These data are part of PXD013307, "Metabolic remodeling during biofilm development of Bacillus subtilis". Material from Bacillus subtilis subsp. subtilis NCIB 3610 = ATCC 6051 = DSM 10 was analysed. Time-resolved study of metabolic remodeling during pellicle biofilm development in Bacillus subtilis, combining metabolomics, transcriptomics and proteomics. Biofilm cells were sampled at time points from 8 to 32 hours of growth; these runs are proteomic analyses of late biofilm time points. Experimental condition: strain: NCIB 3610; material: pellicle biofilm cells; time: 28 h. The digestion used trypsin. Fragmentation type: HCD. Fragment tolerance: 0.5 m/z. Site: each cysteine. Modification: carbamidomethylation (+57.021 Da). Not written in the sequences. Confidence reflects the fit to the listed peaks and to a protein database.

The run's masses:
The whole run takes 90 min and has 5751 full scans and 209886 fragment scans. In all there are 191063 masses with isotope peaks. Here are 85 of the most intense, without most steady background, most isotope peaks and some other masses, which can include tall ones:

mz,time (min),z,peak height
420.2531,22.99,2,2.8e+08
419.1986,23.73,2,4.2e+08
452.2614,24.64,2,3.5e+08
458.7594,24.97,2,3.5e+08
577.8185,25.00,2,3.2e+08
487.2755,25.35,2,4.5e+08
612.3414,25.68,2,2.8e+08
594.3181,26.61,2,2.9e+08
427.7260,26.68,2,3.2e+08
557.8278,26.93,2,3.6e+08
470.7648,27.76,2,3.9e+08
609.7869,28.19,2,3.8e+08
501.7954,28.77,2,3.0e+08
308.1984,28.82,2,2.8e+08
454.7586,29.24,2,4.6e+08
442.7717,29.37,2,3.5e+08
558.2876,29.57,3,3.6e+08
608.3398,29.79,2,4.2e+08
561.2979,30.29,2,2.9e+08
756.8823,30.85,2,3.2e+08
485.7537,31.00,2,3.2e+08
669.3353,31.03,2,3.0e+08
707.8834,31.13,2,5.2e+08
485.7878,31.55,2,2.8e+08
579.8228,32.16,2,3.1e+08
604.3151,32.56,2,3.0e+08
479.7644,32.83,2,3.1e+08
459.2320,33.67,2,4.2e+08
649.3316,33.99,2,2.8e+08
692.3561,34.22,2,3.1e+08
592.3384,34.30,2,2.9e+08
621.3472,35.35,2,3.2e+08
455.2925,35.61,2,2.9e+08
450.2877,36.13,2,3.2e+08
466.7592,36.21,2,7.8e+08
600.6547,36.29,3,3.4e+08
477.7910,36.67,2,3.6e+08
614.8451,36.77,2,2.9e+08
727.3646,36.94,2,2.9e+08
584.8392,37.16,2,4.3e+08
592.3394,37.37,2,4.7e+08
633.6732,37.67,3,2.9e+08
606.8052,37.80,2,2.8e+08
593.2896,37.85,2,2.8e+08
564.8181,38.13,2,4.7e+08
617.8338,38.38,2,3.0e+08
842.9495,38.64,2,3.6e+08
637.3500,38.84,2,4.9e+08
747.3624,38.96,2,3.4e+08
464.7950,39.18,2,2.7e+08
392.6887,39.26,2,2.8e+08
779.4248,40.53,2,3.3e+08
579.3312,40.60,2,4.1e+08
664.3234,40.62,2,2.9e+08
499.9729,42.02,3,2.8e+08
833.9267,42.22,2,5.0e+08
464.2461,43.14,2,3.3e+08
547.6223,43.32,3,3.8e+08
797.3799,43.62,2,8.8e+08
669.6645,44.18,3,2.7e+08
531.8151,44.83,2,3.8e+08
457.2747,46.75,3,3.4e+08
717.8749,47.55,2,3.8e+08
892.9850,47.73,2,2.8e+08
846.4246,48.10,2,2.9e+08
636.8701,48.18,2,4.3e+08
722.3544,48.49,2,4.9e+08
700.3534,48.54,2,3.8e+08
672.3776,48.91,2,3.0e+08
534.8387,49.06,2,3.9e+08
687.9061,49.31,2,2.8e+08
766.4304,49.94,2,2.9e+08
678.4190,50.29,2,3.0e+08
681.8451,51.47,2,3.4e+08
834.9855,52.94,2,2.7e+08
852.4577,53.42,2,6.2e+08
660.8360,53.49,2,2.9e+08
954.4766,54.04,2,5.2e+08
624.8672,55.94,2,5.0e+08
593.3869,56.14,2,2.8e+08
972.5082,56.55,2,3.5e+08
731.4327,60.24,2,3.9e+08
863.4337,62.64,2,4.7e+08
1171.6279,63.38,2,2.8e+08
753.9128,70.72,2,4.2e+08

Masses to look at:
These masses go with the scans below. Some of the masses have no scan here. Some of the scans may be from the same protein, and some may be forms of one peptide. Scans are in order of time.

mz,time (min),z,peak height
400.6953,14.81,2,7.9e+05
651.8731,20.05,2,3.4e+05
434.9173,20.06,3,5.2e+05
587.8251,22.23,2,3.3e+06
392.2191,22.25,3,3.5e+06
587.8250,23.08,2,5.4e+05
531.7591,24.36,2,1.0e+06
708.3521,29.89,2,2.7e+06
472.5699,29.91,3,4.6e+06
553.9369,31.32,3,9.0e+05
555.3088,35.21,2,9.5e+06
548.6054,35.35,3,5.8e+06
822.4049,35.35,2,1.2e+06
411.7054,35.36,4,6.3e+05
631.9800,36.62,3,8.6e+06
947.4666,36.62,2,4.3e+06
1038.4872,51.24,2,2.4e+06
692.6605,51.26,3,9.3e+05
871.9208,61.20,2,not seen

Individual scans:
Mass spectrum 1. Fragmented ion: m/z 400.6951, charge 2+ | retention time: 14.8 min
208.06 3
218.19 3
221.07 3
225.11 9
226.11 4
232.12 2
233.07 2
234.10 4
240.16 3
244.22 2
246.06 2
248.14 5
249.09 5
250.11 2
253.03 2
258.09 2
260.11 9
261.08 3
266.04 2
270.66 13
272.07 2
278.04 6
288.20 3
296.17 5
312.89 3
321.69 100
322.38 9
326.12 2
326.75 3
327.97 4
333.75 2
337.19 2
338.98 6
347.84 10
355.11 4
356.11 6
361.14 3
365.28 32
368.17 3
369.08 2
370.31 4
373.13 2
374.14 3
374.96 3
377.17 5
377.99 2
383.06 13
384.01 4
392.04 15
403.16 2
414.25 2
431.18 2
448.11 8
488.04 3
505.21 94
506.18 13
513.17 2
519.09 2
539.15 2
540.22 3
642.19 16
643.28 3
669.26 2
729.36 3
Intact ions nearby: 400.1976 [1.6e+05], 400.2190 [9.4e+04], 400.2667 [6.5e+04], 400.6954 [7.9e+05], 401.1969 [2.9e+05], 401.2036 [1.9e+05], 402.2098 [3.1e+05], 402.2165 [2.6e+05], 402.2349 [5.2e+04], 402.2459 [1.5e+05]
Marked peaks: 288.20 [y2], 448.11 [y3], 505.21 [y4], 642.19 [y5], 321.69 [y5(2+)], 729.36 [y6], 365.28 [y6(2+)], 296.17 [b3], 278.04 [b3-H2O], 506.18 [y4 isotope], 643.28 [y5 isotope]
Matches:
  ASHGCIR: firm, 99%
From: Putative L,D-transpeptidase YciB (yciB, C0SP99)

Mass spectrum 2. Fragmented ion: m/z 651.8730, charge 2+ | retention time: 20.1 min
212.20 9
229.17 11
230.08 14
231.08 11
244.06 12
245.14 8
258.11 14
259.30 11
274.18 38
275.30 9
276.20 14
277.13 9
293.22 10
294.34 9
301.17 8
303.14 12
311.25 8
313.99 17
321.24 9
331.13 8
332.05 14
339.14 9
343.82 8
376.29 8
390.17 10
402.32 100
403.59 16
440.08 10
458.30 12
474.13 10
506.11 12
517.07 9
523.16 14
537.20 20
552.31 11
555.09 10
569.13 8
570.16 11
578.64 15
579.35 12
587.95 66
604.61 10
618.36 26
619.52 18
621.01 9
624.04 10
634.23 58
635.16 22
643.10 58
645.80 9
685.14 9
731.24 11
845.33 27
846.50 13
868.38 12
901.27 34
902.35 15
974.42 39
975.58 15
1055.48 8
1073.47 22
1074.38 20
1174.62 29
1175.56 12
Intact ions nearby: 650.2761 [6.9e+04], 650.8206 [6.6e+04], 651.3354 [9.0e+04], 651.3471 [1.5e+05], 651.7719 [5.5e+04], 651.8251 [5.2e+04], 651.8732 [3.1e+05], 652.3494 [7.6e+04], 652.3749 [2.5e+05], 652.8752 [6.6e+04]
Marked peaks: 303.14 [y2], 402.32 [y3], 517.07 [y4], 618.36 [y5], 731.24 [y6], 845.33 [y7], 974.42 [y8], 1073.47 [y9], 537.20 [y9(2+)], 1174.62 [y10], 587.95 [y10(2+)], 230.08 [b2], 458.30 [b4], 685.14 [b6], 901.27 [b8], 1055.48 [y9-H2O], 212.20 [b2-H2O], 311.25 [b3-H2O], 440.08 [b4-H2O], 301.17 [a3], 643.10 [parent-H2O(2+)], 846.50 [y7 isotope], 902.35 [b8 isotope], 975.58 [y8 isotope], 1175.56 [y10 isotope]
Matches:
  KTVENITDVRK: firm, 99%
From: Putative L,D-transpeptidase YciB (yciB, C0SP99)

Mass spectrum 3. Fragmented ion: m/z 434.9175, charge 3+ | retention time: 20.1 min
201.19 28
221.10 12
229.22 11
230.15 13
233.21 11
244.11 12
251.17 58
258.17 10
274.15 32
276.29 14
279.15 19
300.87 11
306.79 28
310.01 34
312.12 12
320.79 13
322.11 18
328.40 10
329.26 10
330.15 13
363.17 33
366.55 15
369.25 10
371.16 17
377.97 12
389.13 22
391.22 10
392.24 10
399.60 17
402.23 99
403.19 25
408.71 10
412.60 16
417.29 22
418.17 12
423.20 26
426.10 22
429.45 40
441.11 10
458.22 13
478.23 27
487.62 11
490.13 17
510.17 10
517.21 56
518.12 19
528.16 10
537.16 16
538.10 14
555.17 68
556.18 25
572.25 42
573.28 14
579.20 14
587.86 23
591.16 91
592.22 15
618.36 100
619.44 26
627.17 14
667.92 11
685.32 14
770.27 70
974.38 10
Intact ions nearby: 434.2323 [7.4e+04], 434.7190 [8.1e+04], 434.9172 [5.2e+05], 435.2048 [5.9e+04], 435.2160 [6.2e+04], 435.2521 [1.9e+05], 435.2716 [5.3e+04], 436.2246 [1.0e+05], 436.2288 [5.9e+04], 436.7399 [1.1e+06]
The same neutral mass as scan 2, in a different charge state and at about the same time. Recurring here: scan 2's b4, b6, y3, y4, y5, y8, y9(2+) and y10(2+).
Marked peaks: 402.23 [y3], 517.21 [y4], 618.36 [y5], 310.01 [y5(2+)], 366.55 [y6(2+)], 423.20 [y7(2+)], 974.38 [y8], 537.16 [y9(2+)], 587.86 [y10(2+)], 230.15 [b2], 329.26 [b3], 458.22 [b4], 572.25 [b5], 685.32 [b6], 312.12 [b3-NH3], 403.19 [y3 isotope], 518.12 [y4 isotope], 573.28 [b5 isotope], 619.44 [y5 isotope]
Matches:
  KTVENITDVRK: firm, 99%
From: Putative L,D-transpeptidase YciB (yciB, C0SP99)

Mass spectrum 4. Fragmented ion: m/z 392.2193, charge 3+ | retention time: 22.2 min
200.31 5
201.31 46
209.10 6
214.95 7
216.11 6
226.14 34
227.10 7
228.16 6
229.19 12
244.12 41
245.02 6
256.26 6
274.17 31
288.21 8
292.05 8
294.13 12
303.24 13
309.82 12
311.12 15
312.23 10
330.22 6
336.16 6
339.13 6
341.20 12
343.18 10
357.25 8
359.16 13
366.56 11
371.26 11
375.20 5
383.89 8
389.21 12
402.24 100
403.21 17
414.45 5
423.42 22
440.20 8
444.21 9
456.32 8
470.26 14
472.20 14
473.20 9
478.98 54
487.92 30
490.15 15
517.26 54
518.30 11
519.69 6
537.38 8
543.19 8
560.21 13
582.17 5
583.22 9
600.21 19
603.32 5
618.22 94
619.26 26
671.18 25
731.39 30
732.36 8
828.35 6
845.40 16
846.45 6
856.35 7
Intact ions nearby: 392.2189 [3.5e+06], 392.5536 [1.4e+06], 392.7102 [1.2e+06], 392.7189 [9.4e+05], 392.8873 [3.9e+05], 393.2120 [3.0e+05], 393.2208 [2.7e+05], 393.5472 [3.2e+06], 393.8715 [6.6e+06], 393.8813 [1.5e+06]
Relative to scan 3, this peptide measures about 128.09 Da lighter. Shared peaks include that scan's y3, y4, y5, y5(2+), y7(2+) and y9(2+). Moved by the same mass: that scan's b5 to 444.21 (b4 here).
Marked peaks: 303.24 [y2], 402.24 [y3], 517.26 [y4], 618.22 [y5], 309.82 [y5(2+)], 731.39 [y6], 845.40 [y7], 423.42 [y7(2+)], 487.92 [y8(2+)], 537.38 [y9(2+)], 444.21 [b4], 403.21 [y3 isotope], 518.30 [y4 isotope], 619.26 [y5 isotope], 732.36 [y6 isotope], 846.45 [y7 isotope]
Matches:
  TVENITDVRK: firm, 99%
From: Putative L,D-transpeptidase YciB (yciB, C0SP99)

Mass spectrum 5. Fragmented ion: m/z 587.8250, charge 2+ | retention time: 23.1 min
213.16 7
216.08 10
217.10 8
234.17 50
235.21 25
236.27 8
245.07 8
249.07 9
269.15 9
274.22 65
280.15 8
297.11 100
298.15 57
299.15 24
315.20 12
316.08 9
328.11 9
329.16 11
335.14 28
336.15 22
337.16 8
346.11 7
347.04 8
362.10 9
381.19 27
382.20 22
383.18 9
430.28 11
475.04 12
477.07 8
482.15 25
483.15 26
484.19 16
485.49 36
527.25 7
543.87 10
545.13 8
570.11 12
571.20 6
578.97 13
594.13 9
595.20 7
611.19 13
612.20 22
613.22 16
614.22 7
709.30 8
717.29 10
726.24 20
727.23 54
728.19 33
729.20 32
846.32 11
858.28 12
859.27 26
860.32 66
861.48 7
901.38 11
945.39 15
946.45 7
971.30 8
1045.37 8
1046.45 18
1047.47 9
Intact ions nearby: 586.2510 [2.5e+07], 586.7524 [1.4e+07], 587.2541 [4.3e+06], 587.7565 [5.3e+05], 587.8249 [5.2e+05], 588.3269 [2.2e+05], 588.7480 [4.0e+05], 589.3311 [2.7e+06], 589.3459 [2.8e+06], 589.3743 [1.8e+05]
Against scan 3, this peptide measures about 128.10 Da lighter. Recurring here: scan 3's b3. Moved by the same mass: scan 3's y3 to 274.22 (y2 here), y8 to 846.32 (y7 here).
Marked peaks: 274.22 [y2], 717.29 [y6], 846.32 [y7], 945.39 [y8], 1046.45 [y9], 329.16 [b3], 901.38 [b8], 213.16 [b2-NH3], 430.28 [a4], 578.97 [parent-H2O(2+)], 946.45 [y8 isotope], 1047.47 [y9 isotope]
Matches:
  KTVENITDVR: good, 90%
From: Putative L,D-transpeptidase YciB (yciB, C0SP99)

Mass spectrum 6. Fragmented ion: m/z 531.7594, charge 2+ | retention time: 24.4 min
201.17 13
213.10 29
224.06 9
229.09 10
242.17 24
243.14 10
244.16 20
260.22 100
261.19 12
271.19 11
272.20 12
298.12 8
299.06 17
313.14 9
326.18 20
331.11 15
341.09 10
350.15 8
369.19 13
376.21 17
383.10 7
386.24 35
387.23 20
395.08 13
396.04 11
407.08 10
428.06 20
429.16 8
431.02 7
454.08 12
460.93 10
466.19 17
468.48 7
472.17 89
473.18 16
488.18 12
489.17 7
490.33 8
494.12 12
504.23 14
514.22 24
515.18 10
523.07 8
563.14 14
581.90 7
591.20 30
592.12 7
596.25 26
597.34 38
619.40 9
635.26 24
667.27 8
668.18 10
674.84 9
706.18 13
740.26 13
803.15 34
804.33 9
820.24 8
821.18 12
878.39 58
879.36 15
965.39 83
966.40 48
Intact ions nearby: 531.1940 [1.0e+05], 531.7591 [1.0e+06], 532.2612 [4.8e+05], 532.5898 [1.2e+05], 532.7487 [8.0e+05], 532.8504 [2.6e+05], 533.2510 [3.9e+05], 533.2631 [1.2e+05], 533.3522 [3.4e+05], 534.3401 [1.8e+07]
Marked peaks: 260.22 [y2], 472.17 [y4], 635.26 [y5], 383.10 [y6(2+)], 878.39 [y8], 965.39 [y9], 299.06 [b4], 428.06 [b5], 591.20 [b6], 803.15 [b8], 224.06 [b3-H2O], 563.14 [a6], 242.17 [y2-H2O or b3], 429.16 [b5 isotope], 473.18 [y4 isotope], 592.12 [b6 isotope], 879.36 [y8 isotope], 966.40 [y9 isotope]
Matches:
  PSGGEYPDIK: firm, 99%
From: Putative L,D-transpeptidase YciB (yciB, C0SP99)

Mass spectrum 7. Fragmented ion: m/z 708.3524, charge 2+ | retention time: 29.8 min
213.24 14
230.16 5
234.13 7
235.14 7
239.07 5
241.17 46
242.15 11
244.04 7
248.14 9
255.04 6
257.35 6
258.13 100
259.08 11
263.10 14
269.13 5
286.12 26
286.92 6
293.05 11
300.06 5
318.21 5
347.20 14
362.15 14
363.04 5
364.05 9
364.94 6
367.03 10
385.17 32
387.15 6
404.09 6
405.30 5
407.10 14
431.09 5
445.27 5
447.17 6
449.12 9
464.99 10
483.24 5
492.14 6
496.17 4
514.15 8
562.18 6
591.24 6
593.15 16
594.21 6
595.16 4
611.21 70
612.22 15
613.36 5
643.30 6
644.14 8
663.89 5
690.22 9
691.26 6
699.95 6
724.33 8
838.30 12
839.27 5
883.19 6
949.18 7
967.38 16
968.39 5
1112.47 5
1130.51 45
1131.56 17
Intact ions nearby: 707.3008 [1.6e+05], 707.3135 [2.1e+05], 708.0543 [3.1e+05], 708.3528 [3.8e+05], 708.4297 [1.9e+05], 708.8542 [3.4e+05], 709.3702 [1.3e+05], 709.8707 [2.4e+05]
Marked peaks: 248.14 [y2], 385.17 [y3], 514.15 [y4], 611.21 [y5], 724.33 [y6], 838.30 [y7], 967.38 [y8], 1130.51 [y9], 286.12 [b2], 449.12 [b3], 230.16 [y2-H2O], 496.17 [y4-H2O], 593.15 [y5-H2O], 1112.47 [y9-H2O], 431.09 [b3-H2O], 258.13 [a2], 612.22 [y5 isotope], 839.27 [y7 isotope], 968.39 [y8 isotope], 1131.56 [y9 isotope]
Matches:
  WVYENIPEHTK: firm, 99%
From: Putative L,D-transpeptidase YciB (yciB, C0SP99)

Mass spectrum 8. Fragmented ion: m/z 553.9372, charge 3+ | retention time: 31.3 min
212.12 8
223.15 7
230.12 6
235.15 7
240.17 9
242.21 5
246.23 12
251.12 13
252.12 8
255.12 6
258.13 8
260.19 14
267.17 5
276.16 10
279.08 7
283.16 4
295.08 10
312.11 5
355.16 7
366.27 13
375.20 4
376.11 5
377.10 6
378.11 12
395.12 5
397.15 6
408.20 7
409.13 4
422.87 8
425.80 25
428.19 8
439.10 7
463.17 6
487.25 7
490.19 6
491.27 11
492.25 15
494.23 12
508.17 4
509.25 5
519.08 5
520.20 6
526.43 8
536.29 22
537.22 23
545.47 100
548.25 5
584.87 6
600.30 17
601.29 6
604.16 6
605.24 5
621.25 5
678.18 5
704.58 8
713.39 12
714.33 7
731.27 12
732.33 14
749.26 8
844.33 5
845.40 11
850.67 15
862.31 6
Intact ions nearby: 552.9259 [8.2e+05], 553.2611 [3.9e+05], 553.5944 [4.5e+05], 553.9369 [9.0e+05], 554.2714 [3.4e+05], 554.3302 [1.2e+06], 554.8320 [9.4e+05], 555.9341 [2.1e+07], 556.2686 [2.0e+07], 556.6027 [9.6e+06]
Marked peaks: 395.12 [y3], 492.25 [y4], 845.40 [b7], 584.87 [b10(2+)], 230.12 [y2-H2O], 378.11 [y3-NH3], 526.43 [b9-H2O(2+)]
Matches:
  NHGEFLFHSVPM(ox)TK: good, 90%
From: Putative L,D-transpeptidase YciB (yciB, C0SP99)

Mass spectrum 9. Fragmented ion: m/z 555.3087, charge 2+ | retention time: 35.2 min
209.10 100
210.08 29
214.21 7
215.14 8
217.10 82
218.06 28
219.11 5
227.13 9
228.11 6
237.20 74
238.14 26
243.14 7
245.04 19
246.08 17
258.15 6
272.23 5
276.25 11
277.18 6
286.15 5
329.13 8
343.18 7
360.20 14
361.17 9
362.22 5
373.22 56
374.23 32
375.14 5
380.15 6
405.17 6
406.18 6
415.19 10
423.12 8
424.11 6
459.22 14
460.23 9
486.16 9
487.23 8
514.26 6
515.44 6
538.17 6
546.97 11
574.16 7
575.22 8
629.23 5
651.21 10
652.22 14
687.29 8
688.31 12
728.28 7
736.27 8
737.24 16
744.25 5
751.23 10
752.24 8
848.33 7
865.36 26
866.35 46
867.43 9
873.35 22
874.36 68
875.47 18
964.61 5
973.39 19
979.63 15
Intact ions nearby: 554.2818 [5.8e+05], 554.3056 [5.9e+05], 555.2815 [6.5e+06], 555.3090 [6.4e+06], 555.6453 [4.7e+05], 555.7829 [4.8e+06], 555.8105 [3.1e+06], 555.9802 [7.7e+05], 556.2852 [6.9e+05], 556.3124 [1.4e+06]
Marked peaks: 246.08 [y2], 360.20 [y3], 459.22 [y4], 574.16 [y5], 687.29 [y6], 873.35 [y7], 237.20 [b2], 423.12 [b3], 651.21 [b5], 343.18 [y3-NH3], 405.17 [b3-H2O], 209.10 [a2]
Matches:
  HVWIDVNVK: firm, 99%
From: Putative L,D-transpeptidase YciB (yciB, C0SP99)

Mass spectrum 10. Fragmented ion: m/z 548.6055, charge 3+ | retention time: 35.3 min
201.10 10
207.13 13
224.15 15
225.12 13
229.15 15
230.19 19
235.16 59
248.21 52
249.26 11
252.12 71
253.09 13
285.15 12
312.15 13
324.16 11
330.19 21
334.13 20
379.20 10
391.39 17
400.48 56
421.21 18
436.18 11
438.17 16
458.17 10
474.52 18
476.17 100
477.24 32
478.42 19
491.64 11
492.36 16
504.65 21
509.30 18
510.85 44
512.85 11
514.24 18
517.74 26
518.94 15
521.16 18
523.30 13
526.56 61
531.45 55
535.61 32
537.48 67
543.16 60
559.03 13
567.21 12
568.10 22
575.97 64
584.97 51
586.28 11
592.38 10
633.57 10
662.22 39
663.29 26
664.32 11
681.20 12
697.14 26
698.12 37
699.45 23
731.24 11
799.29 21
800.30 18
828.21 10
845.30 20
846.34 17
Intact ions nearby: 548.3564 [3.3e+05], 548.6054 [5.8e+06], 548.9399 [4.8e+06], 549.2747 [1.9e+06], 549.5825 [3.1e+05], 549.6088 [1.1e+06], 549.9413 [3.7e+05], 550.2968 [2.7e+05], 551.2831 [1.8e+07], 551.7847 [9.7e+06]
Against scan 8, the neutral mass is about 16.00 Da lighter. Shared peaks include scan 8's b7. Moved by the same mass: scan 8's y3 to 379.20, y4 to 476.17.
Marked peaks: 248.21 [y2], 379.20 [y3], 476.17 [y4], 662.22 [y6], 799.29 [y7], 400.48 [y7(2+)], 510.85 [y13(3+)], 252.12 [b2], 438.17 [b4], 698.12 [b6], 845.30 [b7], 491.64 [b8(2+)], 535.61 [b9(2+)], 458.17 [y4-H2O], 567.21 [b5-H2O], 568.10 [b5-NH3], 681.20 [b6-NH3], 584.97 [b10(2+) or b5], 477.24 [y4 isotope]
Matches:
  NHGEFLFHSVPMTK: firm, 99%
From: Putative L,D-transpeptidase YciB (yciB, C0SP99)

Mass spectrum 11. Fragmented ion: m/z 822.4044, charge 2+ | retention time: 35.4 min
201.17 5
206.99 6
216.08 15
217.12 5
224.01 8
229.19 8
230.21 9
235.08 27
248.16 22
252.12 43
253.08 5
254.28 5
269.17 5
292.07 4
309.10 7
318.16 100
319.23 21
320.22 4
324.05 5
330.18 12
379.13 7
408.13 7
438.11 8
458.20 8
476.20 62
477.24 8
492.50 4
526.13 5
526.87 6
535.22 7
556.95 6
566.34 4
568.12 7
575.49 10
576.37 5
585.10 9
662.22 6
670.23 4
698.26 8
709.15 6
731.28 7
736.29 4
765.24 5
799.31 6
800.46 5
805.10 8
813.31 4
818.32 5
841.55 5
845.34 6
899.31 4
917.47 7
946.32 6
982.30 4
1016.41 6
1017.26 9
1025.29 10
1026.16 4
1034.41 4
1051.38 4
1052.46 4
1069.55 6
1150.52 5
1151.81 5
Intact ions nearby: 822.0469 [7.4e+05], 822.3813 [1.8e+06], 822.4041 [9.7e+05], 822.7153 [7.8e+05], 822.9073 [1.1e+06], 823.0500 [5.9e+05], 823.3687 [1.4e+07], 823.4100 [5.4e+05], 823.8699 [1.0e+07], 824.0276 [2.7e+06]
Same neutral mass as scan 10, at another charge and at about the same time. Shared peaks include that scan's b4, b6, b7, y2, y3, y4, y6 and y7.
Marked peaks: 248.16 [y2], 379.13 [y3], 476.20 [y4], 575.49 [y5], 662.22 [y6], 799.31 [y7], 946.32 [y8], 252.12 [b2], 309.10 [b3], 438.11 [b4], 585.10 [b5], 698.26 [b6], 845.34 [b7], 982.30 [b8], 1069.55 [b9], 230.21 [y2-H2O], 458.20 [y4-H2O], 235.08 [b2-NH3], 292.07 [b3-NH3], 568.12 [b5-NH3], 1051.38 [b9-H2O], 1052.46 [b9-NH3], 1150.52 [b10-H2O], 224.01 [a2], 670.23 [a6], 477.24 [y4 isotope]
Matches:
  NHGEFLFHSVPMTK: firm, 99%
From: Putative L,D-transpeptidase YciB (yciB, C0SP99)

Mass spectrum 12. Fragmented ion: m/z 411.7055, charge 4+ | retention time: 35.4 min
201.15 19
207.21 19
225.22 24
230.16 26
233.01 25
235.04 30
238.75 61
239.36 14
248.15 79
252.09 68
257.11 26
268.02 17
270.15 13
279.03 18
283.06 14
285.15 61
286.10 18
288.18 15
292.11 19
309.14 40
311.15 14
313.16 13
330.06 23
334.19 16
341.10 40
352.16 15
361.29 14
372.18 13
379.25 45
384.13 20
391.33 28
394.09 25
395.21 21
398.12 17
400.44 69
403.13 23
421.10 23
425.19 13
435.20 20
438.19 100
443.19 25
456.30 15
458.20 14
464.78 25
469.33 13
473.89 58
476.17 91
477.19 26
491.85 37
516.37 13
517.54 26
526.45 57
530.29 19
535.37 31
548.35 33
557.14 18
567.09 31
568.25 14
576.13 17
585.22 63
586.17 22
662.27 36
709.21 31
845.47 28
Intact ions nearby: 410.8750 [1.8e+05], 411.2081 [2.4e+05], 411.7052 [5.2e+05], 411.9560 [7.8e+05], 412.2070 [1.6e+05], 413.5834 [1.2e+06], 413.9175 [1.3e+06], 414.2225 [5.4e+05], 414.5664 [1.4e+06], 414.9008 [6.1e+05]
The same neutral mass as scan 11, in a different charge state and at about the same time. Recurring here: scan 11's b3, b4, b5, b7, y2, y3, y4 and y6.
Marked peaks: 248.15 [y2], 379.25 [y3], 476.17 [y4], 238.75 [y4(2+)], 288.18 [y5(2+)], 662.27 [y6], 400.44 [y7(2+)], 473.89 [y8(2+)], 530.29 [y9(2+)], 252.09 [b2], 309.14 [b3], 438.19 [b4], 585.22 [b5], 845.47 [b7], 491.85 [b8(2+)], 535.37 [b9(2+)], 230.16 [y2-H2O], 458.20 [y4-H2O], 235.04 [b2-NH3], 292.11 [b3-NH3], 421.10 [b4-NH3], 477.19 [y4 isotope], 586.17 [b5 isotope]
Matches:
  NHGEFLFHSVPMTK: firm, 99%
From: Putative L,D-transpeptidase YciB (yciB, C0SP99)

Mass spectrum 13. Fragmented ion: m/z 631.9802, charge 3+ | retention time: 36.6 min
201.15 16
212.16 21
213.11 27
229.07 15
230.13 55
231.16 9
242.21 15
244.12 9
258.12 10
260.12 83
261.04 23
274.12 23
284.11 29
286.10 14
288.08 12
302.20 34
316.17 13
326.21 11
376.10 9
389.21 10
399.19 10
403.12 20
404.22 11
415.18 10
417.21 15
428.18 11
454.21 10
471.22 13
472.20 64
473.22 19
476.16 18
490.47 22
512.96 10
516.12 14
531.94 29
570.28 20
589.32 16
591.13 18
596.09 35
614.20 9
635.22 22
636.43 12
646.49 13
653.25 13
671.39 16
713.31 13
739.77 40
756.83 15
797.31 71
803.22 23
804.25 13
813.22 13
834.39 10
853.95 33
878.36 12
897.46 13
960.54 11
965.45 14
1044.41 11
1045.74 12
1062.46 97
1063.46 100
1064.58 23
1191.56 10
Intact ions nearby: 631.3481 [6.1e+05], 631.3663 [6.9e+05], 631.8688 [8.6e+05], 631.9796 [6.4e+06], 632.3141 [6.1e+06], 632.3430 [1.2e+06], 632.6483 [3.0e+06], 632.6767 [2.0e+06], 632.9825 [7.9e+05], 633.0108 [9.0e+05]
Compared with scan 6, this peptide measures about 831.41 Da heavier. Recurring here: that scan's y2, y4, y5, y8 and y9.
Marked peaks: 260.12 [y2], 472.20 [y4], 635.22 [y5], 878.36 [y8], 965.45 [y9], 1062.46 [y10], 531.94 [y10(2+)], 596.09 [y11(2+)], 646.49 [y12(2+)], 739.77 [y13(2+)], 797.31 [y14(2+)], 302.20 [b3], 417.21 [b4], 454.21 [y4-H2O], 284.11 [b3-H2O], 274.12 [a3], 473.22 [y4 isotope]
Matches:
  TSIDWTKPSGGEYPDIK: firm, 99%
From: Putative L,D-transpeptidase YciB (yciB, C0SP99)

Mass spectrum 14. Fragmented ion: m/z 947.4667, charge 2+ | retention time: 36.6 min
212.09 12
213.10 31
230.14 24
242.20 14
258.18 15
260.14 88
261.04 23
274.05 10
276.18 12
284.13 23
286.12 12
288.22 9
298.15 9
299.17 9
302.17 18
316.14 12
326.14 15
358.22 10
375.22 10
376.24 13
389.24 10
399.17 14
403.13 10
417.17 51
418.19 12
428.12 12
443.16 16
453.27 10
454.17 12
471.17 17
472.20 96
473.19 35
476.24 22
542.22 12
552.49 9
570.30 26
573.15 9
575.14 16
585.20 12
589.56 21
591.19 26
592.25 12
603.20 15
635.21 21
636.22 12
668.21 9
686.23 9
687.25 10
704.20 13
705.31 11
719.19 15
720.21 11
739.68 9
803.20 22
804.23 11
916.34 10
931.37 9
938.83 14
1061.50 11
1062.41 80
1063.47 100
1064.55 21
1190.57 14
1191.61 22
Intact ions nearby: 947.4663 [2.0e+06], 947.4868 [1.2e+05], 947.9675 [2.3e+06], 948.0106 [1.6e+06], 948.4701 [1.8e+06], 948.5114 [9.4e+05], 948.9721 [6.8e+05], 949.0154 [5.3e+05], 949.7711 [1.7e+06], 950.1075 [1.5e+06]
The same neutral mass as scan 13, in a different charge state and at about the same time. Recurring here: scan 13's b3, b4, y2, y4, y5 and y10.
Marked peaks: 260.14 [y2], 375.22 [y3], 472.20 [y4], 635.21 [y5], 1062.41 [y10], 1190.57 [y11], 302.17 [b3], 417.17 [b4], 603.20 [b5], 704.20 [b6], 242.20 [y2-H2O], 454.17 [y4-H2O], 284.13 [b3-H2O], 399.17 [b4-H2O], 585.20 [b5-H2O], 686.23 [b6-H2O], 274.05 [a3], 389.24 [a4], 575.14 [a5], 418.19 [b4 isotope], 473.19 [y4 isotope]
Matches:
  TSIDWTKPSGGEYPDIK: firm, 99%
From: Putative L,D-transpeptidase YciB (yciB, C0SP99)

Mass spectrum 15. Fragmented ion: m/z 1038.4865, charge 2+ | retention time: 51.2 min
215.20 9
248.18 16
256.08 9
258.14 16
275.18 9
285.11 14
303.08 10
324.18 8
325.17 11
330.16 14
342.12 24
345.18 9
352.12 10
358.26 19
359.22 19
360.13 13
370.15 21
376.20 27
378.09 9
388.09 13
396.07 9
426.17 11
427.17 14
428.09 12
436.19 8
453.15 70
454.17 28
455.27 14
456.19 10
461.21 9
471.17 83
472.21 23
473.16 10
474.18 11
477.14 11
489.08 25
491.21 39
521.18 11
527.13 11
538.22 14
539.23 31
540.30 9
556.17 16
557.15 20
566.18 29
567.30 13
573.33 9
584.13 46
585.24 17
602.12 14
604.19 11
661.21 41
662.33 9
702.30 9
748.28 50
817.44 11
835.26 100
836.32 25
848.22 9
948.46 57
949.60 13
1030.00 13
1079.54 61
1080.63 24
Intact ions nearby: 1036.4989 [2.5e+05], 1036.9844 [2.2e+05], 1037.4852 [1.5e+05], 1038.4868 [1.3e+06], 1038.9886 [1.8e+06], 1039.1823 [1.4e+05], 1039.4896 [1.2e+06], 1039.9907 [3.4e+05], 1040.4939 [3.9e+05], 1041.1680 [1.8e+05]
Marked peaks: 248.18 [y2], 376.20 [y3], 491.21 [y4], 604.19 [y5], 661.21 [y6], 748.28 [y7], 835.26 [y8], 948.46 [y9], 1079.54 [y10], 388.09 [b4], 489.08 [b5], 602.12 [b6], 359.22 [y3-NH3], 474.18 [y4-NH3], 256.08 [b3-H2O], 370.15 [b4-H2O], 471.17 [b5-H2O], 584.13 [b6-H2O], 848.22 [b8-H2O], 461.21 [a5], 662.33 [y6 isotope], 836.32 [y8 isotope], 949.60 [y9 isotope], 1080.63 [y10 isotope]
Matches:
  EGSNTIYTMMISSGLDQTK: firm, 99%
From: Putative L,D-transpeptidase YciB (yciB, C0SP99)

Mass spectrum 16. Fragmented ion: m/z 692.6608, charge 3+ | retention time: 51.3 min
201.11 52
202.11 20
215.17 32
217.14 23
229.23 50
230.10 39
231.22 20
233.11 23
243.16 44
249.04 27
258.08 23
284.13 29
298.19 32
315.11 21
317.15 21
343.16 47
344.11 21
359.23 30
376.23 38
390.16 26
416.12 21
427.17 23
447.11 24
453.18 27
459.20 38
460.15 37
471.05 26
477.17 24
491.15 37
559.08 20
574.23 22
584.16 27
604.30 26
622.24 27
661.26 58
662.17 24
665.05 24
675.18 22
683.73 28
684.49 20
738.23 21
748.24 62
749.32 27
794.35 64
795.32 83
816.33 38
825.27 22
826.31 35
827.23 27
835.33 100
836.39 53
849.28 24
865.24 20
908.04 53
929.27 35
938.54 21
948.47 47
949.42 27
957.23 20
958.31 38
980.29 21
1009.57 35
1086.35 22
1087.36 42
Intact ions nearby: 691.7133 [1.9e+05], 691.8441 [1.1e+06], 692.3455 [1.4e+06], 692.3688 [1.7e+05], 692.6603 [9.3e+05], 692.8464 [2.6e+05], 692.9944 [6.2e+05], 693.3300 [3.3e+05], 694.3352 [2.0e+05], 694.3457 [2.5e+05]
The same neutral mass as scan 15, in a different charge state and at about the same time. The peaks in common include that scan's y3, y4, y5, y6, y7, y8 and y9.
Marked peaks: 376.23 [y3], 491.15 [y4], 604.30 [y5], 661.26 [y6], 748.24 [y7], 835.33 [y8], 948.47 [y9], 738.23 [y13(2+)], 794.35 [y14(2+)], 665.05 [b12(2+)], 471.05 [b5-H2O], 584.16 [b6-H2O], 849.28 [b8-NH3], 574.23 [a6], 662.17 [y6 isotope], 749.32 [y7 isotope], 836.39 [y8 isotope], 949.42 [y9 isotope]
Matches:
  EGSNTIYTMMISSGLDQTK: firm, 99%
From: Putative L,D-transpeptidase YciB (yciB, C0SP99)

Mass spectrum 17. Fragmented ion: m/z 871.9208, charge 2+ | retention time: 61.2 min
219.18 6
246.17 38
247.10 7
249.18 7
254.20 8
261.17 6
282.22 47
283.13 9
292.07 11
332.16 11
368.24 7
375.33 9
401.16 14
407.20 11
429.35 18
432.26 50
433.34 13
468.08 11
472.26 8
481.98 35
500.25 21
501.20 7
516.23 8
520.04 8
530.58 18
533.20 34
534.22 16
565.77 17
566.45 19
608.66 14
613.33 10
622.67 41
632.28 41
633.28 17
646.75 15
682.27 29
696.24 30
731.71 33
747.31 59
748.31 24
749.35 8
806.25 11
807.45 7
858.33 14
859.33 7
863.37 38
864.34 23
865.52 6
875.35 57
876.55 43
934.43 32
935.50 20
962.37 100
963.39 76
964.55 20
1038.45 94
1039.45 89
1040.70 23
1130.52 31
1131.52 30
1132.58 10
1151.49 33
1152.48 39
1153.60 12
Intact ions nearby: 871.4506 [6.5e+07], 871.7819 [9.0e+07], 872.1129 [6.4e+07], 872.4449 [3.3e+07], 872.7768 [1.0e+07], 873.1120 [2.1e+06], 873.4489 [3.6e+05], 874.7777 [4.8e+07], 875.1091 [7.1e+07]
Marked peaks: none made
Matches: not identified

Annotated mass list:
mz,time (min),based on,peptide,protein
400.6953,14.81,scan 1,ASHGCIR,yciB
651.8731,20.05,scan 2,KTVENITDVRK,yciB
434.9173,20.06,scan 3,KTVENITDVRK,yciB
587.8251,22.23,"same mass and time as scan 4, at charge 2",TVENITDVRK,yciB
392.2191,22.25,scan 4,TVENITDVRK,yciB
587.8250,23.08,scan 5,KTVENITDVR,yciB
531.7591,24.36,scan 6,PSGGEYPDIK,yciB
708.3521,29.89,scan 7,WVYENIPEHTK,yciB
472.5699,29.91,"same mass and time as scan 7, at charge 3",WVYENIPEHTK,yciB
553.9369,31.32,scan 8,NHGEFLFHSVPM(ox)TK,yciB
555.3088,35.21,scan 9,HVWIDVNVK,yciB
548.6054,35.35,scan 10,NHGEFLFHSVPMTK,yciB
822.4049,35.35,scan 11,NHGEFLFHSVPMTK,yciB
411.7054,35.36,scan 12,NHGEFLFHSVPMTK,yciB
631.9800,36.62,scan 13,TSIDWTKPSGGEYPDIK,yciB
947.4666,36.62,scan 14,TSIDWTKPSGGEYPDIK,yciB
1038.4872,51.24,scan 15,EGSNTIYTMMISSGLDQTK,yciB
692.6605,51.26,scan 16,EGSNTIYTMMISSGLDQTK,yciB
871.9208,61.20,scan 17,unknown,-

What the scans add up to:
- Scans 1, 2, 3, 4, 5, 6, 7, 8, 9, 10, 11, 12, 13, 14, 15 and 16: 10 peptides of Putative L,D-transpeptidase YciB (yciB, C0SP99). These scans cover residues 34-44, 48-64, 67-75, 83-101, 137-150, 166-172 and 180-190 of its 194 residues.